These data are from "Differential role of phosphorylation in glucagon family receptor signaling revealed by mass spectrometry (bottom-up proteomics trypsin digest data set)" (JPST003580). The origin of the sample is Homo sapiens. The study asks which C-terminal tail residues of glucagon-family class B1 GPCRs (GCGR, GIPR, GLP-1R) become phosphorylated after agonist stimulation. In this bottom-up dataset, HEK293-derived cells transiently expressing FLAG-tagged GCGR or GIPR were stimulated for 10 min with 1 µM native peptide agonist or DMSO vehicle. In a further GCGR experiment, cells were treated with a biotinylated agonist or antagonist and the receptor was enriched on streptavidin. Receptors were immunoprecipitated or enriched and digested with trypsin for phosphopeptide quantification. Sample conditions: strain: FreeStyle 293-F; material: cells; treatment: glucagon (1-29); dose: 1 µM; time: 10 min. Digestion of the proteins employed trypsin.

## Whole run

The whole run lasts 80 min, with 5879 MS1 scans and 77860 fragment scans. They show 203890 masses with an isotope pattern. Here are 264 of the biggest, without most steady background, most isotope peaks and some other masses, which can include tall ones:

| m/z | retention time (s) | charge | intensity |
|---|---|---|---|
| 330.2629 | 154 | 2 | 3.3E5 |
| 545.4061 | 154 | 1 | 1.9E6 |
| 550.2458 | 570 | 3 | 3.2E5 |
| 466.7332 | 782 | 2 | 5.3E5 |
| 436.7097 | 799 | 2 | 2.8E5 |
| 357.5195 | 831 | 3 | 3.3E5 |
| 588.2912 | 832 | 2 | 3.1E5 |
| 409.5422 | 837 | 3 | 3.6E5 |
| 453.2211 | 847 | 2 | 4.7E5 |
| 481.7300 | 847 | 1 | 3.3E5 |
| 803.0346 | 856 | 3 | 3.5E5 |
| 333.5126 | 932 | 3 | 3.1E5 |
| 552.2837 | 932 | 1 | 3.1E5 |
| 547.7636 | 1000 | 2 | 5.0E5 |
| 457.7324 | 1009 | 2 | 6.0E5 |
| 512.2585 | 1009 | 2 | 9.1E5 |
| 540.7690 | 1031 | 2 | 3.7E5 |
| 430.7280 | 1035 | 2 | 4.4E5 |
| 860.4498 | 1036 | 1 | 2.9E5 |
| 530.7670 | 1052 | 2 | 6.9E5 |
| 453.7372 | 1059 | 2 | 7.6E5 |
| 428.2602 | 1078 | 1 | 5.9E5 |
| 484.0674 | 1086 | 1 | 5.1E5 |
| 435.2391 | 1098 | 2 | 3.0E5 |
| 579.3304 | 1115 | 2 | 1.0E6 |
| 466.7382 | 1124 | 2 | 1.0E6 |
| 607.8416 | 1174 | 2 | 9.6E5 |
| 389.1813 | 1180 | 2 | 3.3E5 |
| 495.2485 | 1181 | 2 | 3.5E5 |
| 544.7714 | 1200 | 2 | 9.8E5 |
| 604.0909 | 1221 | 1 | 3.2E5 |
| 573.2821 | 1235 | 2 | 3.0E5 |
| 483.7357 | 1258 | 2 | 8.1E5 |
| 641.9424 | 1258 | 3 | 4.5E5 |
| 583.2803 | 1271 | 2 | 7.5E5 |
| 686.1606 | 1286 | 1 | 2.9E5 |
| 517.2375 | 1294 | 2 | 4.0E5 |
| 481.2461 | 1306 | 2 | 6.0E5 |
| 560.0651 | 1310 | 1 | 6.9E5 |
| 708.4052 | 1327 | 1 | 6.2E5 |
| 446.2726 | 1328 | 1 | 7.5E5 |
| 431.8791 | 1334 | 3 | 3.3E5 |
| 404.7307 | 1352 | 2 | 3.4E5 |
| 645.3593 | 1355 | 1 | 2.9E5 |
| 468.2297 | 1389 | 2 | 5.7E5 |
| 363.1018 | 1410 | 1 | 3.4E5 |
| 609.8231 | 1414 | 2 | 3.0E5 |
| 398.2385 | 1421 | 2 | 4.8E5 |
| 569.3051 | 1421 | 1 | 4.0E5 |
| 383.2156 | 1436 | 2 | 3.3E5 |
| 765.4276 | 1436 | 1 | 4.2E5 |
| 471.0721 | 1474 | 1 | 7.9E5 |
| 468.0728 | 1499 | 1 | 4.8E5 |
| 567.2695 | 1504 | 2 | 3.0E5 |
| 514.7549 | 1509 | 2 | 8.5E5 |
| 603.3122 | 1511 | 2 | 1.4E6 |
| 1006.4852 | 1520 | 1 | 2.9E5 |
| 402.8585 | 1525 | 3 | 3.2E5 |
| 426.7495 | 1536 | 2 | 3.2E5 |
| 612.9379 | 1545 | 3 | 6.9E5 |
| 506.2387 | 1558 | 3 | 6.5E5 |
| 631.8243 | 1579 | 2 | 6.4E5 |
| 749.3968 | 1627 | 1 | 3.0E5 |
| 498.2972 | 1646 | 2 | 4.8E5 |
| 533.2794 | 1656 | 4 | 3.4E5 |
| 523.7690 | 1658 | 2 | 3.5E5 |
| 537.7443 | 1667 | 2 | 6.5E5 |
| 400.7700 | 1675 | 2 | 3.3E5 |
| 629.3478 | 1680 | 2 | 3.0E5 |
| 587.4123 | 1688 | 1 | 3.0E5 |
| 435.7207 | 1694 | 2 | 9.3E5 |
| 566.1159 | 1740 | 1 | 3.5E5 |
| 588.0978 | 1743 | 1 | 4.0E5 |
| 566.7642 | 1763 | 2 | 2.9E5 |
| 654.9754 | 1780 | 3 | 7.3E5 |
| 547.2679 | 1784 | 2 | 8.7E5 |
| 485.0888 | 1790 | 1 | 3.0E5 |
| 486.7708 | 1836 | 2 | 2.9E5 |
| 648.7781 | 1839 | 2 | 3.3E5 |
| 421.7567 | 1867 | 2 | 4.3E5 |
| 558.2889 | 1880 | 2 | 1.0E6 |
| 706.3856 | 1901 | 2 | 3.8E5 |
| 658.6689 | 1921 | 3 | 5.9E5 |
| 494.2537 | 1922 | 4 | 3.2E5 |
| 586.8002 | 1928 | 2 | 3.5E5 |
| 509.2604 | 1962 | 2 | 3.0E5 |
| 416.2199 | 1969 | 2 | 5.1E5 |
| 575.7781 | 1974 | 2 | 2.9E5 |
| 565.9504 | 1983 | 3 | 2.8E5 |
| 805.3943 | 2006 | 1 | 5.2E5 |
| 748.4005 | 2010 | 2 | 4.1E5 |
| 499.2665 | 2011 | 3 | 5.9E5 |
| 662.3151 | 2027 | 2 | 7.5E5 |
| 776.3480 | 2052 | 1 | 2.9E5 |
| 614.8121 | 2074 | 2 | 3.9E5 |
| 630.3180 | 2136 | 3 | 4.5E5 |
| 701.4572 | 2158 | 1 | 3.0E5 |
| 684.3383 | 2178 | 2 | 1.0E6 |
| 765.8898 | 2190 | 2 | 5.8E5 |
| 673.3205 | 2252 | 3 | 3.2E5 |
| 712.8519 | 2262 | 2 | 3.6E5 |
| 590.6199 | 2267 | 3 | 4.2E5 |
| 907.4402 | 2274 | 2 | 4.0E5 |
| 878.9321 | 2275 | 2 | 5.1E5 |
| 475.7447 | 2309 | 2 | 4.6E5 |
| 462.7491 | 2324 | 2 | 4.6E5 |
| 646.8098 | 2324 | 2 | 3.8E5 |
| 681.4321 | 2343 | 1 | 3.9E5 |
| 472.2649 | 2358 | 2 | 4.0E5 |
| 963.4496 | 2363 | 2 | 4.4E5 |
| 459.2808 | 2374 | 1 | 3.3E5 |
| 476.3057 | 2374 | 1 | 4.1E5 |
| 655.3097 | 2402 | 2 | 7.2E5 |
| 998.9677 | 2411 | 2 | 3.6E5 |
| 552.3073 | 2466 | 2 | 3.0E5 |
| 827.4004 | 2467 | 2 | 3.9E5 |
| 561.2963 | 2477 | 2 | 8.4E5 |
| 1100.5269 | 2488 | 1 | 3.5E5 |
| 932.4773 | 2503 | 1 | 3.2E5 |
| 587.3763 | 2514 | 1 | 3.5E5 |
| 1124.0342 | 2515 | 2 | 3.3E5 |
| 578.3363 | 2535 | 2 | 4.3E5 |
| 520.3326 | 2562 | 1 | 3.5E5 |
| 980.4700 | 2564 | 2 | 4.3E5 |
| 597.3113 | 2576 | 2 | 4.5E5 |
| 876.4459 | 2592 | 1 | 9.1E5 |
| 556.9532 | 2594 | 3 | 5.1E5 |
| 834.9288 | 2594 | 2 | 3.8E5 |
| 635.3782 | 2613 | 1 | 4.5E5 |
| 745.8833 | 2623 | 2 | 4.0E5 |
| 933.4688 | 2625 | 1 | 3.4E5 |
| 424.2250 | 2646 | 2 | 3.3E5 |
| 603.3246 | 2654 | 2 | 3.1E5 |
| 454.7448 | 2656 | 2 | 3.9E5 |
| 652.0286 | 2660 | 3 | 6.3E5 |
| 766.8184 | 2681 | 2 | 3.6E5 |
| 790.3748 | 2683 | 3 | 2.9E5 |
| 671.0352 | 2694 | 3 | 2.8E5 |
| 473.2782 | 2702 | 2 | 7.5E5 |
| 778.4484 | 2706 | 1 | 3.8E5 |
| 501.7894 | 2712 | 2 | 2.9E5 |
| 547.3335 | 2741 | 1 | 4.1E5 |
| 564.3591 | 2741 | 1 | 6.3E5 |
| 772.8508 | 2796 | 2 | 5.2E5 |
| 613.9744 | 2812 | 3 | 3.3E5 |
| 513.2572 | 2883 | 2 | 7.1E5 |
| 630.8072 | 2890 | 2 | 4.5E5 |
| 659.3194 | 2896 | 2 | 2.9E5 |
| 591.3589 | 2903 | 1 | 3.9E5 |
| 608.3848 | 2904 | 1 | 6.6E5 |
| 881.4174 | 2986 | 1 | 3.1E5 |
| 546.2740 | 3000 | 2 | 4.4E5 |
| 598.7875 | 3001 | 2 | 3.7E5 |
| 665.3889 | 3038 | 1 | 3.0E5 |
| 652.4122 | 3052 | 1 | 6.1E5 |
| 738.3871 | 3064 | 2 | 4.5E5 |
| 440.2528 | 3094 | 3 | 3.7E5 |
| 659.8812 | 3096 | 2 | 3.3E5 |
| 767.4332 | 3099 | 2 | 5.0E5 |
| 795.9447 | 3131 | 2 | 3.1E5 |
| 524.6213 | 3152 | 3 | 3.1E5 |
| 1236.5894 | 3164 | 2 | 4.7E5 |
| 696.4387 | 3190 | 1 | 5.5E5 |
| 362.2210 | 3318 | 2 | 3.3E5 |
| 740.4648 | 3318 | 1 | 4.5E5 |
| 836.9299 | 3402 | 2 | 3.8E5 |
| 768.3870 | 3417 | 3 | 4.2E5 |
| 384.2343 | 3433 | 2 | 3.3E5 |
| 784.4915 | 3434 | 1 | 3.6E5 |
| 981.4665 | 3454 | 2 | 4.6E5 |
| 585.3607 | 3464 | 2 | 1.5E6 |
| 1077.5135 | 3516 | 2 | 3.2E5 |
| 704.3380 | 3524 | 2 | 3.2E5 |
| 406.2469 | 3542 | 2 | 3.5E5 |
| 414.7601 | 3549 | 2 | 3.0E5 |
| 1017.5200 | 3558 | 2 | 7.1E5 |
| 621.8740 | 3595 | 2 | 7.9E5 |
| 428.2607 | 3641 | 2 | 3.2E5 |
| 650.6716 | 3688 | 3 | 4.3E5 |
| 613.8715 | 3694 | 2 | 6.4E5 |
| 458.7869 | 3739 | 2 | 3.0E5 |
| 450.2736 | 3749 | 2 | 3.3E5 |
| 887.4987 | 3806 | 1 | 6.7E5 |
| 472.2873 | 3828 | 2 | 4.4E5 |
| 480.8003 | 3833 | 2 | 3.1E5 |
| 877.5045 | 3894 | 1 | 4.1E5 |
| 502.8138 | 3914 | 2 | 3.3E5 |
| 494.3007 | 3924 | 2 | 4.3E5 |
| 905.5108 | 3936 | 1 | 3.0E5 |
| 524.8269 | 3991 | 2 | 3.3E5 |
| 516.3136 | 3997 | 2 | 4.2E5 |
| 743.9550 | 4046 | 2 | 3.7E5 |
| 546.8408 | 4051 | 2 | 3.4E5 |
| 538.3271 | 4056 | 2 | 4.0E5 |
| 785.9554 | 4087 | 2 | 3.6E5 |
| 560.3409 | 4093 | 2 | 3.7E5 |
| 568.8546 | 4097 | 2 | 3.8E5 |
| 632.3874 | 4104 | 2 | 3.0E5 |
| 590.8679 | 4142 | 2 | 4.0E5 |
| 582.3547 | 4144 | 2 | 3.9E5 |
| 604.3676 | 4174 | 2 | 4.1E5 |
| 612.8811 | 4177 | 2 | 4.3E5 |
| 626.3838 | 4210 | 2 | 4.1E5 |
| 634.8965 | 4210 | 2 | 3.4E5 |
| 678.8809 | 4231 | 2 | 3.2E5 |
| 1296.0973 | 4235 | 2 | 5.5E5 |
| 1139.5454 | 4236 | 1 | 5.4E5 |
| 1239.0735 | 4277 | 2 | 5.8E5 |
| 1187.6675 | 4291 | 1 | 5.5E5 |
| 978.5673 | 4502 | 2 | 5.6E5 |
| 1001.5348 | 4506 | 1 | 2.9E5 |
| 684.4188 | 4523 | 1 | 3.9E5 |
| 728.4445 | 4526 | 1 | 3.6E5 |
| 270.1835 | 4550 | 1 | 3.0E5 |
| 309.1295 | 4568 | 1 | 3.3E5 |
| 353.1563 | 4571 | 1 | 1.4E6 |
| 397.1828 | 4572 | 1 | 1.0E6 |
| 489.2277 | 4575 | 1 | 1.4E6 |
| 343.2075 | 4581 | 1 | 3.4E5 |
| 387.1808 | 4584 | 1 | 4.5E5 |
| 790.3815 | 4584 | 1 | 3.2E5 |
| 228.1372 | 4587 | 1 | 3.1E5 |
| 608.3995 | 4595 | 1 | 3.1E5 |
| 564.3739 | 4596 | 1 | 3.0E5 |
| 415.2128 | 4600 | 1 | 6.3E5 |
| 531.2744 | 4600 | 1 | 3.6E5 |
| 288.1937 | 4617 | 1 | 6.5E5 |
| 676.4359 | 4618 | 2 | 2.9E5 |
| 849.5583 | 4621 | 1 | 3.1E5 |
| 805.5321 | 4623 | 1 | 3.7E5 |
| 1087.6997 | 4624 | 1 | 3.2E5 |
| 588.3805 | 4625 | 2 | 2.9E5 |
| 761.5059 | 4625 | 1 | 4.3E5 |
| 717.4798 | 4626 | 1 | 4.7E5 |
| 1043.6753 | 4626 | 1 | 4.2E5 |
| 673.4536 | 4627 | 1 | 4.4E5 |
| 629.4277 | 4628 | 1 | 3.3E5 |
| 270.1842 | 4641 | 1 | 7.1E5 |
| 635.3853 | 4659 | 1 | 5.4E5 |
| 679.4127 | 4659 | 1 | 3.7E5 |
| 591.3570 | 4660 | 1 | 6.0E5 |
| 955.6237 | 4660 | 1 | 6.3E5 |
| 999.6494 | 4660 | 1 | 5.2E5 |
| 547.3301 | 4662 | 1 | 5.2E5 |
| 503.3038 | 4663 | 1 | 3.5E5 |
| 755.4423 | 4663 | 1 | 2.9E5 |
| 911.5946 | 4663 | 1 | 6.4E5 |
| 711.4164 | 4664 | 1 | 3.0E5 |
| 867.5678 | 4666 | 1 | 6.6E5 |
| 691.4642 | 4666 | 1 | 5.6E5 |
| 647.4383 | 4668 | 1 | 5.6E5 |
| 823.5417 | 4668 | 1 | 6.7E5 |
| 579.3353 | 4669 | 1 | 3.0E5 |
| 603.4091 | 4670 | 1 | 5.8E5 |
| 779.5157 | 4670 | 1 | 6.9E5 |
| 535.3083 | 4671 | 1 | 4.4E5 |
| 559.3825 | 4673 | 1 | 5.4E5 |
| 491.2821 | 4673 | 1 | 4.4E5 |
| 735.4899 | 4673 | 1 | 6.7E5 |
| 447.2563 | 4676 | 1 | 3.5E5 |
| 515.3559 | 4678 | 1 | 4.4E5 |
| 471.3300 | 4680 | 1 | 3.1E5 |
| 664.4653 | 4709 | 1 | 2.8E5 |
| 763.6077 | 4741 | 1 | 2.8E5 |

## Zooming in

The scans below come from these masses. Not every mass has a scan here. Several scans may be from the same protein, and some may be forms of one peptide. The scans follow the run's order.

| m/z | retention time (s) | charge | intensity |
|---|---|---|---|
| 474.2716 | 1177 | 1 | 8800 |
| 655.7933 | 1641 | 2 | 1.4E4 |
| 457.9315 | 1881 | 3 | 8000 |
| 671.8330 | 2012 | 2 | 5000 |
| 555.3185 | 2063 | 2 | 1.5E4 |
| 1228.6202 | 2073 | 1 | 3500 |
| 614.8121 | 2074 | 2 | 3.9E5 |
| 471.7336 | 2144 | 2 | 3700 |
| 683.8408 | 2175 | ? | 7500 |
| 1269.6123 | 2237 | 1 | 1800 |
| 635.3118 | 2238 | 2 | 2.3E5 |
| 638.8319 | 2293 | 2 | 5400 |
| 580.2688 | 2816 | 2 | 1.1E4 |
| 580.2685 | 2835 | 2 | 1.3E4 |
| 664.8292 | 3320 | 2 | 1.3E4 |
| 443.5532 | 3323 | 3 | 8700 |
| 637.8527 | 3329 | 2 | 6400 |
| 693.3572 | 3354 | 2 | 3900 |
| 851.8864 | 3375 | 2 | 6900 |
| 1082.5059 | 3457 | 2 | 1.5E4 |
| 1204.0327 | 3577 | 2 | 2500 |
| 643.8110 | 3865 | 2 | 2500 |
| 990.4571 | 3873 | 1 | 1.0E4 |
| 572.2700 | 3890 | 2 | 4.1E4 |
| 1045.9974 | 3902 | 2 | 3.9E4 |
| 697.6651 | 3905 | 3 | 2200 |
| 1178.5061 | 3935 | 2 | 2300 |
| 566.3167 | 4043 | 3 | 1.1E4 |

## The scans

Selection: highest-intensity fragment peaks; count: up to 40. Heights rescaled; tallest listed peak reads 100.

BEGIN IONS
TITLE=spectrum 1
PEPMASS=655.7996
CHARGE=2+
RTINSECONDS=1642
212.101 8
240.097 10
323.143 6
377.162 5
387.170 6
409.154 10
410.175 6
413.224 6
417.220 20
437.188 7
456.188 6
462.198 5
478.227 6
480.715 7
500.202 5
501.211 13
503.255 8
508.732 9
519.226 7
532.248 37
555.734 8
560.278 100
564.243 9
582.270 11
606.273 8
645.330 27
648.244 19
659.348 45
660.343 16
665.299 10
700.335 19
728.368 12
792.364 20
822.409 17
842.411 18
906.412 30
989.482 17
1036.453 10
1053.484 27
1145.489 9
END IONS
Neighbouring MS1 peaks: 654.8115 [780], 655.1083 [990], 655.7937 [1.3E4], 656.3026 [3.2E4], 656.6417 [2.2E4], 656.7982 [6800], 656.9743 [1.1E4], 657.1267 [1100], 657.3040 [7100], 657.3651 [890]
Top hit: [+57.0215]-EAFNM[+15.9949]IDQNR, unlikely / E[+57.0215]AFNM[+15.9949]IDQNR, unlikely
From: Myosin regulatory light chain 12A (MYL12A, P19105) (or a close relative), if the peptide is right
Fragment ions for the first candidate: 417.220 (y3 +QNR); 532.248 (y4 +D); 645.330 (y5 +I); 792.364 (y6 +M[+15.9949]); 906.412 (y7 +N); 1053.484 (y8 +F); 519.226 (b4); 728.368 (y6-CH4SO); 842.411 (y7-CH4SO); 989.482 (y8-CH4SO); 1036.453 (y8-NH3); 240.097 (b2-H2O); 387.170 (b3-H2O); 501.211 (b4-H2O); 648.244 (b5-H2O); 409.154 (int(FNM[+15.9949]))

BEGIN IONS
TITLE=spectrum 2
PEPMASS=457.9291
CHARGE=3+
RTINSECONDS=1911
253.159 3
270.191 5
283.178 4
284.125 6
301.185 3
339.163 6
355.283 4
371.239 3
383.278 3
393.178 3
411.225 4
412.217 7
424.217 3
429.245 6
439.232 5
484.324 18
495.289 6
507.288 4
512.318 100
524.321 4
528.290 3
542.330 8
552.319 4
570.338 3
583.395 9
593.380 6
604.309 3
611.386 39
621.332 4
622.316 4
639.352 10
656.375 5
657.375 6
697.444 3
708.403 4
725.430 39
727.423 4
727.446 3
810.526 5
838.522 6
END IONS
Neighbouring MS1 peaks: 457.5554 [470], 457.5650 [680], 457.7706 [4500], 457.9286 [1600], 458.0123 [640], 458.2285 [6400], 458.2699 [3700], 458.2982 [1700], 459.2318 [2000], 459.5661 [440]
Top hit: FRVLAENLAGPGK, likely
Fragment ions: 301.185 (y3 +PGK); 429.245 (y5 +AG); 542.330 (y6 +L); 656.375 (y7 +N); 283.178 (y3-H2O); 412.217 (y5-NH3); 639.352 (y7-NH3); 570.338 (b5-NH3)

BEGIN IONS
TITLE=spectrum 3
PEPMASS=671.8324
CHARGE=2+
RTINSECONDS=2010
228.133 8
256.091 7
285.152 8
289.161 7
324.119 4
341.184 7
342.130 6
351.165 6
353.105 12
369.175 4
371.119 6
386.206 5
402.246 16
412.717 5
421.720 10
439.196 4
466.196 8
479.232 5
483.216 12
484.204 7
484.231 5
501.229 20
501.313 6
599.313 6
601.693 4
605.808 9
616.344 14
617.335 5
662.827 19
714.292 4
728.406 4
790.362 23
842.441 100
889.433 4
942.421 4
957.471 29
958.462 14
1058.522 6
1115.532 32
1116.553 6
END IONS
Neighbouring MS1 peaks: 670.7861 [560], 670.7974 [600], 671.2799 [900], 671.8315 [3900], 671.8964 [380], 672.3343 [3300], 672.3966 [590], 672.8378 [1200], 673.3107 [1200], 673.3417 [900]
Top hit: LNGTDPEDVIRN, confident
From: Myosin regulatory light chain 12A (MYL12A, P19105) (or a close relative)
Fragment ions: 289.161 (y2 +RN); 402.246 (y3 +I); 501.313 (y4 +V); 616.344 (y5 +D); 842.441 (y7 +PE); 421.720 (y7++); 957.471 (y8 +D); 479.232 (y8++); 1058.522 (y9 +T); 1115.532 (y10 +G); 228.133 (b2 +LN); 285.152 (b3 +G); 386.206 (b4 +T); 501.229 (b5 +D); 605.808 (b11++); 599.313 (y5-NH3); 412.717 (y7-H2O++); 369.175 (b4-NH3); 483.216 (b5-H2O); 484.204 (b5-NH3); 662.827 (prec-H2O++); 324.119 (int(DPE-H2O)); 342.130 (int(DPE))

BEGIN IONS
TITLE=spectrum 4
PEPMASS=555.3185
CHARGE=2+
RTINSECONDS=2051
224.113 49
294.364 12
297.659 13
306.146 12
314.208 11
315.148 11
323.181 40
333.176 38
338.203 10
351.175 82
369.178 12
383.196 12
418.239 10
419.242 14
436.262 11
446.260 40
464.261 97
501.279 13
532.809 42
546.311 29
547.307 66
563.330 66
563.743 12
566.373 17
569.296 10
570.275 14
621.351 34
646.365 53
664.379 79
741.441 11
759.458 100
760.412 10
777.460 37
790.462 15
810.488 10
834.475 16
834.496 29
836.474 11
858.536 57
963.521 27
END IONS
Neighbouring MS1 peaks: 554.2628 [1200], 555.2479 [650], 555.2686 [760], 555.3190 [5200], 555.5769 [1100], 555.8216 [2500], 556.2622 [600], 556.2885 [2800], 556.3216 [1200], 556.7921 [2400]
Top hit: AAAHLTVIE[+57.0215]K, probable
From: Titin (TTN, Q8WZ42)
Fragment ions: 333.176 (y2 +E[+57.0215]K); 446.260 (y3 +I); 759.458 (y6 +LTV); 351.175 (b4); 464.261 (b5 +L); 664.379 (b7 +TV); 777.460 (b8 +I); 963.521 (b9 +E[+57.0215]); 741.441 (y6-H2O); 323.181 (a4); 436.262 (a5); 546.311 (prec-H2O++); 314.208 (int(LTV))

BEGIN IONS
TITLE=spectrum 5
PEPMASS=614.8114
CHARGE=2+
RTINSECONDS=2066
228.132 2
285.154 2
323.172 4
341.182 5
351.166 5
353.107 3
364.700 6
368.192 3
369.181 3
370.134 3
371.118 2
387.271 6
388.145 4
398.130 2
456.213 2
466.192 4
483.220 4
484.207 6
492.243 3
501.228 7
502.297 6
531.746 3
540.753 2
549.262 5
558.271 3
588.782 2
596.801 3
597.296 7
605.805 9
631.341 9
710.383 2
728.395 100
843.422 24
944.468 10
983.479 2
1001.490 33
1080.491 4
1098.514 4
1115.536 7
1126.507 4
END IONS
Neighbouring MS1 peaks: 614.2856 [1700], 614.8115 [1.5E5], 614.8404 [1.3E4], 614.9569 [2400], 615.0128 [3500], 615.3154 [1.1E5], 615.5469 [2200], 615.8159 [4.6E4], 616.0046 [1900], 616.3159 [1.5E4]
Relative to scan 3, this peptide measures about 114.04 Da lighter. The peaks in common include scan 3's b2, b3 and b5. Shifted by that mass, divided by the ion's charge: that scan's y4 to 387.271 (y3 here), y5 to 502.297 (y4 here), y7 to 728.395 (y6 here), y7++ to 364.700 (y6++ here), y8 to 843.422 (y7 here).
Top hit: LNGTDPEDVIR, confident
From: Myosin regulatory light chain 12A (MYL12A, P19105) (or a close relative)
Fragment ions: 387.271 (y3 +VIR); 502.297 (y4 +D); 631.341 (y5 +E); 728.395 (y6 +P); 364.700 (y6++); 843.422 (y7 +D); 944.468 (y8 +T); 1001.490 (y9 +G); 1115.536 (y10 +N); 558.271 (y10++); 228.132 (b2 +LN); 285.154 (b3 +G); 501.228 (b5 +TD); 710.383 (y6-H2O); 983.479 (y9-H2O); 492.243 (y9-H2O++); 1098.514 (y10-NH3); 549.262 (y10-H2O++); 368.192 (b4-H2O); 369.181 (b4-NH3); 483.220 (b5-H2O); 484.207 (b5-NH3); 605.805 (prec-H2O++); 388.145 (int(NGTD))

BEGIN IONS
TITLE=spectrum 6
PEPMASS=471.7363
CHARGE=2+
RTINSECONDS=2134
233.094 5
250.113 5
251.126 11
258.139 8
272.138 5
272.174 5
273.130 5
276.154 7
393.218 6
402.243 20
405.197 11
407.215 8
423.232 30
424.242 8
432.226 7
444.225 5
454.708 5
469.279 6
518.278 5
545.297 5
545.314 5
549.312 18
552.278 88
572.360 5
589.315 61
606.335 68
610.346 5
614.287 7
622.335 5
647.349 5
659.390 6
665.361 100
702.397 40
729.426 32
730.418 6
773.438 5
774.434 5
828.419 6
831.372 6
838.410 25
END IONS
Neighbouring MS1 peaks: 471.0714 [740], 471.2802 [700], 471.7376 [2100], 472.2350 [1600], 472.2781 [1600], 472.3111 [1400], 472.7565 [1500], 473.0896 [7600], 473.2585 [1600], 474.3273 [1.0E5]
Top hit: NYIEFTR, confident
From: Myosin regulatory light chain 12A (MYL12A, P19105) (or a close relative)
Fragment ions: 423.232 (y3 +FTR); 552.278 (y4 +E); 665.361 (y5 +I); 828.419 (y6 +Y); 647.349 (y5-H2O)

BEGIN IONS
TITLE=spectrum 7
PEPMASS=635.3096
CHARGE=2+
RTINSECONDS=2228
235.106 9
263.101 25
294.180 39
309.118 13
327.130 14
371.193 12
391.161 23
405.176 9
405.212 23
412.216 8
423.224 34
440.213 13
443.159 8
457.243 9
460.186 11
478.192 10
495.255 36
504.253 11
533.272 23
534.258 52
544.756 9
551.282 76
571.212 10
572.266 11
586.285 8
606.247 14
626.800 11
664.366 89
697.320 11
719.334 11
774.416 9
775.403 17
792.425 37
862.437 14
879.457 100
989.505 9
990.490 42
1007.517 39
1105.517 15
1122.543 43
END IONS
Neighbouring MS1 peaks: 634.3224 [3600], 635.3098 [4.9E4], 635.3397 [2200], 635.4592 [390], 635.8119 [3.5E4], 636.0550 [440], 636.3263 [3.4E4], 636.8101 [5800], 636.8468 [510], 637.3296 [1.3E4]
Top hit: FDQSQIQEFK, confident
From: Myosin regulatory light chain 12A (MYL12A, P19105) (or a close relative)
Fragment ions: 294.180 (y2 +FK); 423.224 (y3 +E); 551.282 (y4 +Q); 664.366 (y5 +I); 792.425 (y6 +Q); 879.457 (y7 +S); 1007.517 (y8 +Q); 1122.543 (y9 +D); 263.101 (b2 +FD); 391.161 (b3 +Q); 478.192 (b4 +S); 606.247 (b5 +Q); 719.334 (b6 +I); 405.212 (y3-H2O); 533.272 (y4-H2O); 534.258 (y4-NH3); 774.416 (y6-H2O); 775.403 (y6-NH3); 862.437 (y7-NH3); 989.505 (y8-H2O); 990.490 (y8-NH3); 495.255 (y8-H2O++); 1105.517 (y9-NH3); 460.186 (b4-H2O); 235.106 (a2); 626.800 (prec-NH3++); 371.193 (int(IQE)); 405.176 (int(QEF)); 457.243 (int(QSQI))

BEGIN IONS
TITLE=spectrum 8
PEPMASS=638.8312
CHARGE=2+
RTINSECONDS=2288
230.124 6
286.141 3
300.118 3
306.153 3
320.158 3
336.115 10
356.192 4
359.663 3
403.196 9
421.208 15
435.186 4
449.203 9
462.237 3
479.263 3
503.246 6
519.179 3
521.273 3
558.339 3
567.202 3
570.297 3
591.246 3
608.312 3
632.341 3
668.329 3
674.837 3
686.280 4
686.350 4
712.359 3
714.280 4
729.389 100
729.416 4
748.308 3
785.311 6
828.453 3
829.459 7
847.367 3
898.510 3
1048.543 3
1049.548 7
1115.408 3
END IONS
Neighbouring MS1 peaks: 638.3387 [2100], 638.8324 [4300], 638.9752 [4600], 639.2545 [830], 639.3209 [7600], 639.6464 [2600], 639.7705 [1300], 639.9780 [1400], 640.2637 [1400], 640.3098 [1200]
Top hit: LDGYVPTENLR, confident
From: ATP-binding cassette sub-family E member 1 (ABCE1, P61221)
Fragment ions: 632.341 (y5); 729.389 (y6 +P); 828.453 (y7 +V); 1048.543 (y9 +GY); 286.141 (b3 +LDG); 449.203 (b4 +Y); 712.359 (y6-NH3); 356.192 (y6-H2O++); 421.208 (a4); 320.158 (int(GYV)); 435.186 (int(DGYV))

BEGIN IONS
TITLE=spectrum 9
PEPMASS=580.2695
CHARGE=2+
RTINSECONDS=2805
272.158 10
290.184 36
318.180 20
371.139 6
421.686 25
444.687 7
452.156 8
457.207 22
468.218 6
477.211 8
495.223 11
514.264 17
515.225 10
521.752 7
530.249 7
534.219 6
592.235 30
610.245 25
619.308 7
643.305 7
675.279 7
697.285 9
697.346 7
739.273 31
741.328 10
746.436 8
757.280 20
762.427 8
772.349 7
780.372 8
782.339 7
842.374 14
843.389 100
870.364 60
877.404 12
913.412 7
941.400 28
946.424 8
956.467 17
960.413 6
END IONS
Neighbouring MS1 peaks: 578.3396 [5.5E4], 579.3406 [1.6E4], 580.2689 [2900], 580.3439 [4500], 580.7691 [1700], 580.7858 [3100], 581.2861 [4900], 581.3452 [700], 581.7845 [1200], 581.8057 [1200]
Top hit: EDLHDM[+15.9949]LASL, confident
From: Myosin regulatory light chain 12A (MYL12A, P19105) (or a close relative)
Fragment ions: 495.223 (b4); 610.245 (b5 +D); 757.280 (b6 +M[+15.9949]); 870.364 (b7 +L); 941.400 (b8 +A); 272.158 (y3-H2O); 477.211 (b4-H2O); 592.235 (b5-H2O); 739.273 (b6-H2O); 877.404 (b8-CH4SO); 842.374 (a7); 913.412 (a8)

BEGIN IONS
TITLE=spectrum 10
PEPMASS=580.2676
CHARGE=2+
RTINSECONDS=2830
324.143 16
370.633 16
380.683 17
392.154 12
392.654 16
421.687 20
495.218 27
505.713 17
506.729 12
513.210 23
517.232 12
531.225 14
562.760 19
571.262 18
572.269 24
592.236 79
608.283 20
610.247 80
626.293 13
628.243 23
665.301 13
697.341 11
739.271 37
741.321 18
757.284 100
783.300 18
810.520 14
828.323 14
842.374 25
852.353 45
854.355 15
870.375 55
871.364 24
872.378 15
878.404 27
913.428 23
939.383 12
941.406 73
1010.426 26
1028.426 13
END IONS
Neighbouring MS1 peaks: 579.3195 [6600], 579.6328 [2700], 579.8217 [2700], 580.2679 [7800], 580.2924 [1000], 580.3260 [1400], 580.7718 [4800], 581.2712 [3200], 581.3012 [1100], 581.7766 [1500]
The same precursor as scan 9 and at about the same time. Shared peaks include scan 9's b4, b5, b6, b7 and b8.
Top hit: EDLHDM[+15.9949]LASL, confident
From: Myosin regulatory light chain 12A (MYL12A, P19105) (or a close relative)
Fragment ions: 495.218 (b4); 610.247 (b5 +D); 757.284 (b6 +M[+15.9949]); 870.375 (b7 +L); 941.406 (b8 +A); 1028.426 (b9 +S); 592.236 (b5-H2O); 739.271 (b6-H2O); 852.353 (b7-H2O); 1010.426 (b9-H2O); 505.713 (b9-H2O++); 842.374 (a7); 571.262 (prec-H2O++); 513.210 (int(LHDM[+15.9949]))

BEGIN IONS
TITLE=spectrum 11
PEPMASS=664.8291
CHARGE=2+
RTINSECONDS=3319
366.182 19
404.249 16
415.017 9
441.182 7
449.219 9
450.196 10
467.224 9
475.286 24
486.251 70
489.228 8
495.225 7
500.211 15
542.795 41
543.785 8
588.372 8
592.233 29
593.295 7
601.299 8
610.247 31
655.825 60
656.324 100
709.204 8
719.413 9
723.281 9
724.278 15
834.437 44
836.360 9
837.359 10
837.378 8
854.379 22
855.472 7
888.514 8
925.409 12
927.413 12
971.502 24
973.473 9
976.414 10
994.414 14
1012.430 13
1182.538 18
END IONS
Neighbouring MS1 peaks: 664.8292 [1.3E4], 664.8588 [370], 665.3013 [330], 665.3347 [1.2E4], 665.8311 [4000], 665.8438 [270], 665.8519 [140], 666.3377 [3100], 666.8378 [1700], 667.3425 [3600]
Top hit: EDLHDMLASLGK, confident
From: Myosin regulatory light chain 12A (MYL12A, P19105) (or a close relative)
Fragment ions: 404.249 (y4); 475.286 (y5 +A); 588.372 (y6 +L); 719.413 (y7 +M); 834.437 (y8 +D); 971.502 (y9 +H); 486.251 (y9++); 542.795 (y10++ +L); 495.225 (b4); 610.247 (b5 +D); 854.379 (b7 +ML); 925.409 (b8 +A); 1012.430 (b9 +S); 1182.538 (b11 +LG); 592.233 (b5-H2O); 723.281 (b6-H2O); 836.360 (b7-H2O); 994.414 (b9-H2O); 467.224 (a4); 655.825 (prec-H2O++); 656.324 (prec-NH3++)

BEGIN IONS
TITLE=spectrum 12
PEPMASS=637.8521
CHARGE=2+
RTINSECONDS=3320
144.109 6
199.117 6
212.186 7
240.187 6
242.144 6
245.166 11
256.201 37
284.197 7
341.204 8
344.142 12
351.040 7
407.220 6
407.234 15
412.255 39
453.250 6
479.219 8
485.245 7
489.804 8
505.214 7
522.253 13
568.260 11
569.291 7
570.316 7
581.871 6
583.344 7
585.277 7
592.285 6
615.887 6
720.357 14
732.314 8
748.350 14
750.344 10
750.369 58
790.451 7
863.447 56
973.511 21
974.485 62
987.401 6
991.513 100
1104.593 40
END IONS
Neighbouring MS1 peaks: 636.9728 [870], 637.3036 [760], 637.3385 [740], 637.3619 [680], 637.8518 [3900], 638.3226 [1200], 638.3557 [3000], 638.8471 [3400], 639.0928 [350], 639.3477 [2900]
Top hit: [+57.0215]-IIQLLDDYPK, probable
From: Large ribosomal subunit protein uL10 (RPLP0, P05388) (or a close relative)
Fragment ions: 407.234 (y3 +YPK); 522.253 (y4 +D); 750.369 (y6 +LD); 863.447 (y7 +L); 991.513 (y8 +Q); 1104.593 (y9 +I); 284.197 (b2 +[+57.0215]-II); 412.255 (b3 +Q); 973.511 (y8-H2O); 974.485 (y8-NH3); 256.201 (a2)

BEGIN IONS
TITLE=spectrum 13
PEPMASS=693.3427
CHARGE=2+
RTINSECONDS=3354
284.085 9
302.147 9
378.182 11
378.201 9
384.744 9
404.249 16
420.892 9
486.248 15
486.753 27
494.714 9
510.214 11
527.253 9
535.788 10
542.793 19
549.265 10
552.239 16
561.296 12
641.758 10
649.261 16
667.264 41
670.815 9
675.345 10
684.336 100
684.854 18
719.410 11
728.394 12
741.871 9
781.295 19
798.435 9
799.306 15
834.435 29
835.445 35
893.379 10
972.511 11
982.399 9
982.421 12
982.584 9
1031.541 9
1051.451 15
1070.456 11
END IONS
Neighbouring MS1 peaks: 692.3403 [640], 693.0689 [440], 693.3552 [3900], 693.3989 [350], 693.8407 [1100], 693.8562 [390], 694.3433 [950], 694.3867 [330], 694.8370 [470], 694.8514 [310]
Top hit: [+57.0215]-EDLHDMLASLGK, unlikely / E[+57.0215]DLHDMLASLGK, unlikely
From: Myosin regulatory light chain 12A (MYL12A, P19105) (or a close relative), if the peptide is right
Fragment ions for the first candidate: 404.249 (y4); 719.410 (y7 +MLA); 834.435 (y8 +D); 486.248 (y9++ +H); 542.793 (y10++ +L); 552.239 (b4); 667.264 (b5 +D); 982.421 (b8 +MLA); 284.085 (b2-H2O); 649.261 (b5-H2O); 893.379 (b7-H2O); 1051.451 (b9-H2O); 684.336 (prec-H2O++)

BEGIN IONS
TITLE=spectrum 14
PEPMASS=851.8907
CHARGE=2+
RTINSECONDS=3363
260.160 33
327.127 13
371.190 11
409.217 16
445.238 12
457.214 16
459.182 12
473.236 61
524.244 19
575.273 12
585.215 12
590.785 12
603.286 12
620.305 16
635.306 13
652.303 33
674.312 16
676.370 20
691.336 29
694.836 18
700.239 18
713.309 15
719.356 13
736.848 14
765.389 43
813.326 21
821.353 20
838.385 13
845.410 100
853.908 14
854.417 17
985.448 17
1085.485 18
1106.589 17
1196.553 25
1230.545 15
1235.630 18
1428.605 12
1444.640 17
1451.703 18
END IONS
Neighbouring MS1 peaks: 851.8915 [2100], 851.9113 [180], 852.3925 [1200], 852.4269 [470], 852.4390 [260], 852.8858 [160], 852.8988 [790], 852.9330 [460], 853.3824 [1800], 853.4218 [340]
Top hit: ATSNVFAM[+15.9949]FDQSQIQ, probable
From: Myosin regulatory light chain 12A (MYL12A, P19105) (or a close relative)
Fragment ions: 260.160 (y2 +IQ); 1230.545 (y10); 473.236 (b5); 620.305 (b6 +F); 691.336 (b7 +A); 838.385 (b8 +M[+15.9949]); 985.448 (b9 +F); 371.190 (y3-NH3); 603.286 (b6-NH3); 674.312 (b7-NH3); 821.353 (b8-NH3); 445.238 (a5); 459.182 (int(DQSQ))

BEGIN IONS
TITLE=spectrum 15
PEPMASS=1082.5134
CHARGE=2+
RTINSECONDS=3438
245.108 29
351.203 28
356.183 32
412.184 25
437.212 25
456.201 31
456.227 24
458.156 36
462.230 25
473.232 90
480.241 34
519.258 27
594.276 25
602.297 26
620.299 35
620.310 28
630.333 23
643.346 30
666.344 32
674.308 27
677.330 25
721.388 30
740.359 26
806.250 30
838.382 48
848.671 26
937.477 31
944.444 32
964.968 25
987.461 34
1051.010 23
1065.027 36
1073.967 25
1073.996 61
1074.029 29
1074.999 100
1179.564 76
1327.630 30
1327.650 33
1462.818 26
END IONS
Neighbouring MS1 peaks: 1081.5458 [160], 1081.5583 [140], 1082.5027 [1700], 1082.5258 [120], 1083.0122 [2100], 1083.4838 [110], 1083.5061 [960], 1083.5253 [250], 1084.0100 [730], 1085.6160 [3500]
Top hit: ATSNVFAM[+15.9949]FDQSQIQE[+57.0215]FK, unlikely / ATSNVFAM[+15.9949]FDQSQIQEFK[+57.0215], unlikely
From: Myosin regulatory light chain 12A (MYL12A, P19105) (or a close relative), if the peptide is right
Fragment ions for the first candidate: 480.241 (y3 +E[+57.0215]FK); 721.388 (y5 +IQ); 1179.564 (y9); 473.232 (b5); 620.299 (b6 +F); 838.382 (b8 +AM[+15.9949]); 462.230 (y3-H2O); 944.444 (y15-NH3++); 987.461 (y16-H2O++); 456.201 (b5-NH3); 602.297 (b6-H2O); 674.308 (b7-NH3); 1073.996 (prec-NH3++)

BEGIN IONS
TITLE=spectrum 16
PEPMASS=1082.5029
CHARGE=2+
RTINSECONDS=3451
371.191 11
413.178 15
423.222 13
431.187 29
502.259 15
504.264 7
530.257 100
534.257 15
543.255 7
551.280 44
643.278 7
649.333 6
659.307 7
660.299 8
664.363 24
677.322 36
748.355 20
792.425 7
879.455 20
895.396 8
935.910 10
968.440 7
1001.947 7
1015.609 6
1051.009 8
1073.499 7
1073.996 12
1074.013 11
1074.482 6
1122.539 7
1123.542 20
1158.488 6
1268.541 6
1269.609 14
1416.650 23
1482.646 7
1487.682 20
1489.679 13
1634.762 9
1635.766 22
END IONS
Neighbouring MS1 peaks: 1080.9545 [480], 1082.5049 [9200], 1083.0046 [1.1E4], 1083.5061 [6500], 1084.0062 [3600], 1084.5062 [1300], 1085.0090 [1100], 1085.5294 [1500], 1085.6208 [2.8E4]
Relative to scan 7, the neutral mass is about 894.39 Da heavier. Recurring here: scan 7's y3, y4, y5, y6, y7 and y9.
Top hit: [+57.0215]-ATSNVFAM[+15.9949]FDQSQIQEFK, likely
From: Myosin regulatory light chain 12A (MYL12A, P19105) (or a close relative), if the peptide is right
Fragment ions: 423.222 (y3 +EFK); 551.280 (y4 +Q); 664.363 (y5 +I); 792.425 (y6 +Q); 879.455 (y7 +S); 1122.539 (y9 +DQ); 1269.609 (y10 +F); 1416.650 (y11 +M[+15.9949]); 1487.682 (y12 +A); 1634.762 (y13 +F); 431.187 (b4); 530.257 (b5 +V); 677.322 (b6 +F); 748.355 (b7 +A); 895.396 (b8 +M[+15.9949]); 534.257 (y4-NH3); 413.178 (b4-H2O); 659.307 (b6-H2O); 660.299 (b6-NH3); 1482.646 (b13-H2O); 502.259 (a5); 649.333 (a6); 1073.499 (prec-H2O++); 1073.996 (prec-NH3++); 371.191 (int(IQE))

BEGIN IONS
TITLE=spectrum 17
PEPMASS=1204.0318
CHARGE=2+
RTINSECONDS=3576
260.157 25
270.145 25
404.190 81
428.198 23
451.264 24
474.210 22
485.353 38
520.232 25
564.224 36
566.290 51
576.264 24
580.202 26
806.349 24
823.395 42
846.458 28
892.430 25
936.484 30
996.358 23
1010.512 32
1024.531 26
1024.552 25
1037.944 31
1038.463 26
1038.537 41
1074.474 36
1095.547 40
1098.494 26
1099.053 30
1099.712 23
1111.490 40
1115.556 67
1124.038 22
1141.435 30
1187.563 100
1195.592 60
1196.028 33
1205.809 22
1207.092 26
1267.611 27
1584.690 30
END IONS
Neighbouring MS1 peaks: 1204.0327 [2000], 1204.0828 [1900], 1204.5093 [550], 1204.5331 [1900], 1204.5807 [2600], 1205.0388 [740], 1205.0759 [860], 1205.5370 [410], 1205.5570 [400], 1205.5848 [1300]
Top hit: NAFAC[+57.0215]FDEE[+57.0215]ATGTIQEDYLR, unlikely / NAFAC[+57.0215]FDE[+57.0215]EATGTIQEDYLR, unlikely / NAFAC[+57.0215]FD[+57.0215]EEATGTIQEDYLR, unlikely
From: Myosin regulatory light chain 12A (MYL12A, P19105) (or a close relative), if the peptide is right
Fragment ions for the first candidate: 451.264 (y3 +YLR); 566.290 (y4 +D); 823.395 (y6 +QE); 936.484 (y7 +I); 1195.592 (y10 +TGT); 1037.944 (y17++); 1111.490 (y18++ +F); 404.190 (b4); 564.224 (b5 +C[+57.0215]); 1141.435 (b9); 1584.690 (b14)

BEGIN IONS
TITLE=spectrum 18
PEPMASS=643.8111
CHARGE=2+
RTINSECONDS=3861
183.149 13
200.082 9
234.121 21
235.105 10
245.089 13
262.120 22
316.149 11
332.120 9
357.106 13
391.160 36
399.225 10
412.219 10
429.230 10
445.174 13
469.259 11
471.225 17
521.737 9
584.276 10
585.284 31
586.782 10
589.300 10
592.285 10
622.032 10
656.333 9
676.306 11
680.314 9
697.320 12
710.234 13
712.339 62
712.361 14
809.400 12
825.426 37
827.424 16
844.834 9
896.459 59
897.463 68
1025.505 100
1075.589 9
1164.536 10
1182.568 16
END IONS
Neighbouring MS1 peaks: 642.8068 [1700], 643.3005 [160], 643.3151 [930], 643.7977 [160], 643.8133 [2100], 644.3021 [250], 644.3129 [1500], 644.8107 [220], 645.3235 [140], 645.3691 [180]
Top hit: NFEALQDFFR, confident
From: Lysosomal protective protein (CTSA, P10619)
Fragment ions: 469.259 (y3 +FFR); 584.276 (y4 +D); 712.339 (y5 +Q); 825.426 (y6 +L); 896.459 (y7 +A); 1025.505 (y8 +E); 586.782 (y9++ +F); 262.120 (b2 +NF); 391.160 (b3 +E); 245.089 (b2-NH3); 445.174 (b4-NH3); 234.121 (a2)

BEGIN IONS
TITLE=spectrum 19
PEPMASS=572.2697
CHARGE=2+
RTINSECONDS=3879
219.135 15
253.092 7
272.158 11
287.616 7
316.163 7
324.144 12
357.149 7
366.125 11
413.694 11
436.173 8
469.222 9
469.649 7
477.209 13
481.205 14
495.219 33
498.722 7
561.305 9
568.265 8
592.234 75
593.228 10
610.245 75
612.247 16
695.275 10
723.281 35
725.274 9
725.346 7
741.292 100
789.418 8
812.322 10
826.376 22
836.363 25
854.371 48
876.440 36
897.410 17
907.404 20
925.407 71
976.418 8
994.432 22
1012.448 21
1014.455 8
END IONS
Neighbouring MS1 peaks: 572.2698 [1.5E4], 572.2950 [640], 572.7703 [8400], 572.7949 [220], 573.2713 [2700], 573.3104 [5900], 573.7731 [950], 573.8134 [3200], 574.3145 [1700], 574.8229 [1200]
Compared with scan 10, this peptide measures about 16.00 Da lighter. Shared peaks include scan 10's b4 and b5. Moved by the same mass: scan 10's b6 to 741.292, b7 to 854.371, b8 to 925.407, b9 to 1012.448.
Top hit: EDLHDMLASL, confident
From: Myosin regulatory light chain 12A (MYL12A, P19105) (or a close relative)
Fragment ions: 219.135 (y2 +SL); 495.219 (b4); 610.245 (b5 +D); 741.292 (b6 +M); 854.371 (b7 +L); 925.407 (b8 +A); 1012.448 (b9 +S); 272.158 (y3-H2O); 477.209 (b4-H2O); 592.234 (b5-H2O); 723.281 (b6-H2O); 836.363 (b7-H2O); 907.404 (b8-H2O); 994.432 (b9-H2O); 826.376 (a7); 897.410 (a8); 253.092 (int(HD)); 481.205 (int(DLHD))

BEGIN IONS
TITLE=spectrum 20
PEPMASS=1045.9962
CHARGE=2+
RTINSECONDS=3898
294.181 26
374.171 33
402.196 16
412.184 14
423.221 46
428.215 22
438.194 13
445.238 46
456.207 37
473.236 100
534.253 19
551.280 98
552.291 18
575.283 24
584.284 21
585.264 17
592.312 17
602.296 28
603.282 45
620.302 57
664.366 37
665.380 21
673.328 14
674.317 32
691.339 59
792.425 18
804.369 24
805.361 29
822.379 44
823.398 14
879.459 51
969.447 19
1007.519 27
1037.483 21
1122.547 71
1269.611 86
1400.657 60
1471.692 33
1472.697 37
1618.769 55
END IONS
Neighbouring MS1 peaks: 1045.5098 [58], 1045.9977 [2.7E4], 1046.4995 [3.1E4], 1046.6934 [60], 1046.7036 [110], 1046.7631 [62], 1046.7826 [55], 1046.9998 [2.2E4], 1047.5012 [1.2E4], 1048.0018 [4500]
Against scan 7, the neutral mass is about 821.37 Da heavier. The peaks in common include scan 7's y2, y3, y4, y5, y6, y7, y8 and y9.
Top hit: ATSNVFAMFDQSQIQEFK, confident
From: Myosin regulatory light chain 12A (MYL12A, P19105) (or a close relative)
Fragment ions: 294.181 (y2 +FK); 423.221 (y3 +E); 551.280 (y4 +Q); 664.366 (y5 +I); 792.425 (y6 +Q); 879.459 (y7 +S); 1007.519 (y8 +Q); 1122.547 (y9 +D); 1269.611 (y10 +F); 1400.657 (y11 +M); 1471.692 (y12 +A); 1618.769 (y13 +F); 374.171 (b4); 473.236 (b5 +V); 620.302 (b6 +F); 691.339 (b7 +A); 822.379 (b8 +M); 969.447 (b9 +F); 534.253 (y4-NH3); 456.207 (b5-NH3); 602.296 (b6-H2O); 603.282 (b6-NH3); 673.328 (b7-H2O); 674.317 (b7-NH3); 804.369 (b8-H2O); 805.361 (b8-NH3); 445.238 (a5); 592.312 (a6); 1037.483 (prec-NH3++); 402.196 (int(TSNV)); 1472.697 (y12 M+1)

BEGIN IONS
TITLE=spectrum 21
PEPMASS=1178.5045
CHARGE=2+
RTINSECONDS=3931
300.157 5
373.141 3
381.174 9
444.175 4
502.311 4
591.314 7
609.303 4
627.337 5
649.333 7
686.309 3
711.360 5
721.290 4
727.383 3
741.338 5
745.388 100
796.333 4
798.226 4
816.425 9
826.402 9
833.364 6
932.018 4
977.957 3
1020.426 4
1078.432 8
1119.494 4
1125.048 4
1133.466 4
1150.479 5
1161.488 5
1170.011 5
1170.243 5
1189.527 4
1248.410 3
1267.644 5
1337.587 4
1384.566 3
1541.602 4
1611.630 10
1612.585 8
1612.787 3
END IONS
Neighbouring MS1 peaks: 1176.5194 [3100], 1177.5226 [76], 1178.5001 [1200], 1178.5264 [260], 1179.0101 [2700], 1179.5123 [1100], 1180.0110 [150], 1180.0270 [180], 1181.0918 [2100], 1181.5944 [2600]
Top hit: NPTDEYLDAMM[+15.9949]NEAPGPINFT, likely / NPTDEYLDAM[+15.9949]MNEAPGPINFT, unlikely
From: Myosin regulatory light chain 12A (MYL12A, P19105)
Fragment ions for the first candidate: 381.174 (y3 +NFT); 591.314 (y5 +PI); 745.388 (y7 +PG); 816.425 (y8 +A); 1337.587 (y12); 833.364 (b7); 1150.479 (b10 +DAM); 1611.630 (b14); 727.383 (y7-H2O); 1189.527 (y11-NH3); 300.157 (int(LDA))

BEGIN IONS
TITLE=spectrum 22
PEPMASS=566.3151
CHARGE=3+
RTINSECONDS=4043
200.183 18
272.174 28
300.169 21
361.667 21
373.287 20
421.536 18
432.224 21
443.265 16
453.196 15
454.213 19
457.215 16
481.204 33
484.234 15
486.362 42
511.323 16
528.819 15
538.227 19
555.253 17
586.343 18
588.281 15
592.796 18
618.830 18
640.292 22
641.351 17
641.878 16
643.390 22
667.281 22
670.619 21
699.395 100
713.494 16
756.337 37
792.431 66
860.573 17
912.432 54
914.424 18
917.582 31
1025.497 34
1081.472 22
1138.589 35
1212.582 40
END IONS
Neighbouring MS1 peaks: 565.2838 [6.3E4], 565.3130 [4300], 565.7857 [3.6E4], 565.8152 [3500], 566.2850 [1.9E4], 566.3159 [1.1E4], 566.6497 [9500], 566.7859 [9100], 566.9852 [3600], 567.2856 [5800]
Top hit: LWDLDHGFAGVILIK, confident
From: F-actin-capping protein subunit beta (CAPZB, P47756)
Fragment ions: 373.287 (y3 +LIK); 486.362 (y4 +I); 713.494 (y7 +AGV); 860.573 (y8 +F); 917.582 (y9 +G); 641.878 (y12++ +LDH); 699.395 (y13++ +D); 792.431 (y14++ +W); 300.169 (b2 +LW); 272.174 (a2); 481.204 (int(DLDH))

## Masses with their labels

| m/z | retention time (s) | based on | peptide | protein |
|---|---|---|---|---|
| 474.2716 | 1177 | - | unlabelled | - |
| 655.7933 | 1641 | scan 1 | [+57.0215]-EAFNM[+15.9949]IDQNR (only a guess) | MYL12A (or a close relative), if the peptide is right |
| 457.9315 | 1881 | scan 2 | FRVLAENLAGPGK (uncertain) | - |
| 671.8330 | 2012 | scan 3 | LNGTDPEDVIRN | MYL12A (or a close relative) |
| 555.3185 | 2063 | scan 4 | AAAHLTVIE[+57.0215]K | TTN |
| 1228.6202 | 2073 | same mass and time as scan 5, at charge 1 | LNGTDPEDVIR | MYL12A (or a close relative) |
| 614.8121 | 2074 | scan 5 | LNGTDPEDVIR | MYL12A (or a close relative) |
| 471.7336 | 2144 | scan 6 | NYIEFTR | MYL12A (or a close relative) |
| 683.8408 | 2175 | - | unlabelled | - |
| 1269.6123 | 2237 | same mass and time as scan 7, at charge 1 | FDQSQIQEFK | MYL12A (or a close relative) |
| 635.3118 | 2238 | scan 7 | FDQSQIQEFK | MYL12A (or a close relative) |
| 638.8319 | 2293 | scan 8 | LDGYVPTENLR | ABCE1 |
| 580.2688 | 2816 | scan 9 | EDLHDM[+15.9949]LASL | MYL12A (or a close relative) |
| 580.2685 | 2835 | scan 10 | EDLHDM[+15.9949]LASL | MYL12A (or a close relative) |
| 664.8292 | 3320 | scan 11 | EDLHDMLASLGK | MYL12A (or a close relative) |
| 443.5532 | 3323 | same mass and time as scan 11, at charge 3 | EDLHDMLASLGK | MYL12A (or a close relative) |
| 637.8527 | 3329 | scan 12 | [+57.0215]-IIQLLDDYPK | RPLP0 (or a close relative) |
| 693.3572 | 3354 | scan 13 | [+57.0215]-EDLHDMLASLGK (only a guess) | MYL12A (or a close relative), if the peptide is right |
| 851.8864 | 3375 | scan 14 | ATSNVFAM[+15.9949]FDQSQIQ | MYL12A (or a close relative) |
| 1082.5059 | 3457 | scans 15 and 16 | [+57.0215]-ATSNVFAM[+15.9949]FDQSQIQEFK (uncertain) | MYL12A (or a close relative), if the peptide is right |
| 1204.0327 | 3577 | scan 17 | NAFAC[+57.0215]FDEE[+57.0215]ATGTIQEDYLR (only a guess) | MYL12A (or a close relative), if the peptide is right |
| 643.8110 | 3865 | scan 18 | NFEALQDFFR | CTSA |
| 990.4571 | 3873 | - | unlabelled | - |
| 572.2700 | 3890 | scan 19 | EDLHDMLASL | MYL12A (or a close relative) |
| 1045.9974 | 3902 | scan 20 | ATSNVFAMFDQSQIQEFK | MYL12A (or a close relative) |
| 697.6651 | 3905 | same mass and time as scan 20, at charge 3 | ATSNVFAMFDQSQIQEFK | MYL12A (or a close relative) |
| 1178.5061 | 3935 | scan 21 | NPTDEYLDAMM[+15.9949]NEAPGPINFT (site uncertain) | MYL12A |
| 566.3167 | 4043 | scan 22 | LWDLDHGFAGVILIK | CAPZB |

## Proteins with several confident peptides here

- Scans 3, 5, 6, 7, 9, 10, 11, 14, 19, 20 and 21: 9 peptides of Myosin regulatory light chain 12A (MYL12A, P19105). These scans cover residues 17-34, 51-83, 93-104 and 154-160 of its 171 residues. 8 of the peptides could also come from a close relative. Scans 1, 13, 15, 16 and 17 may belong here too.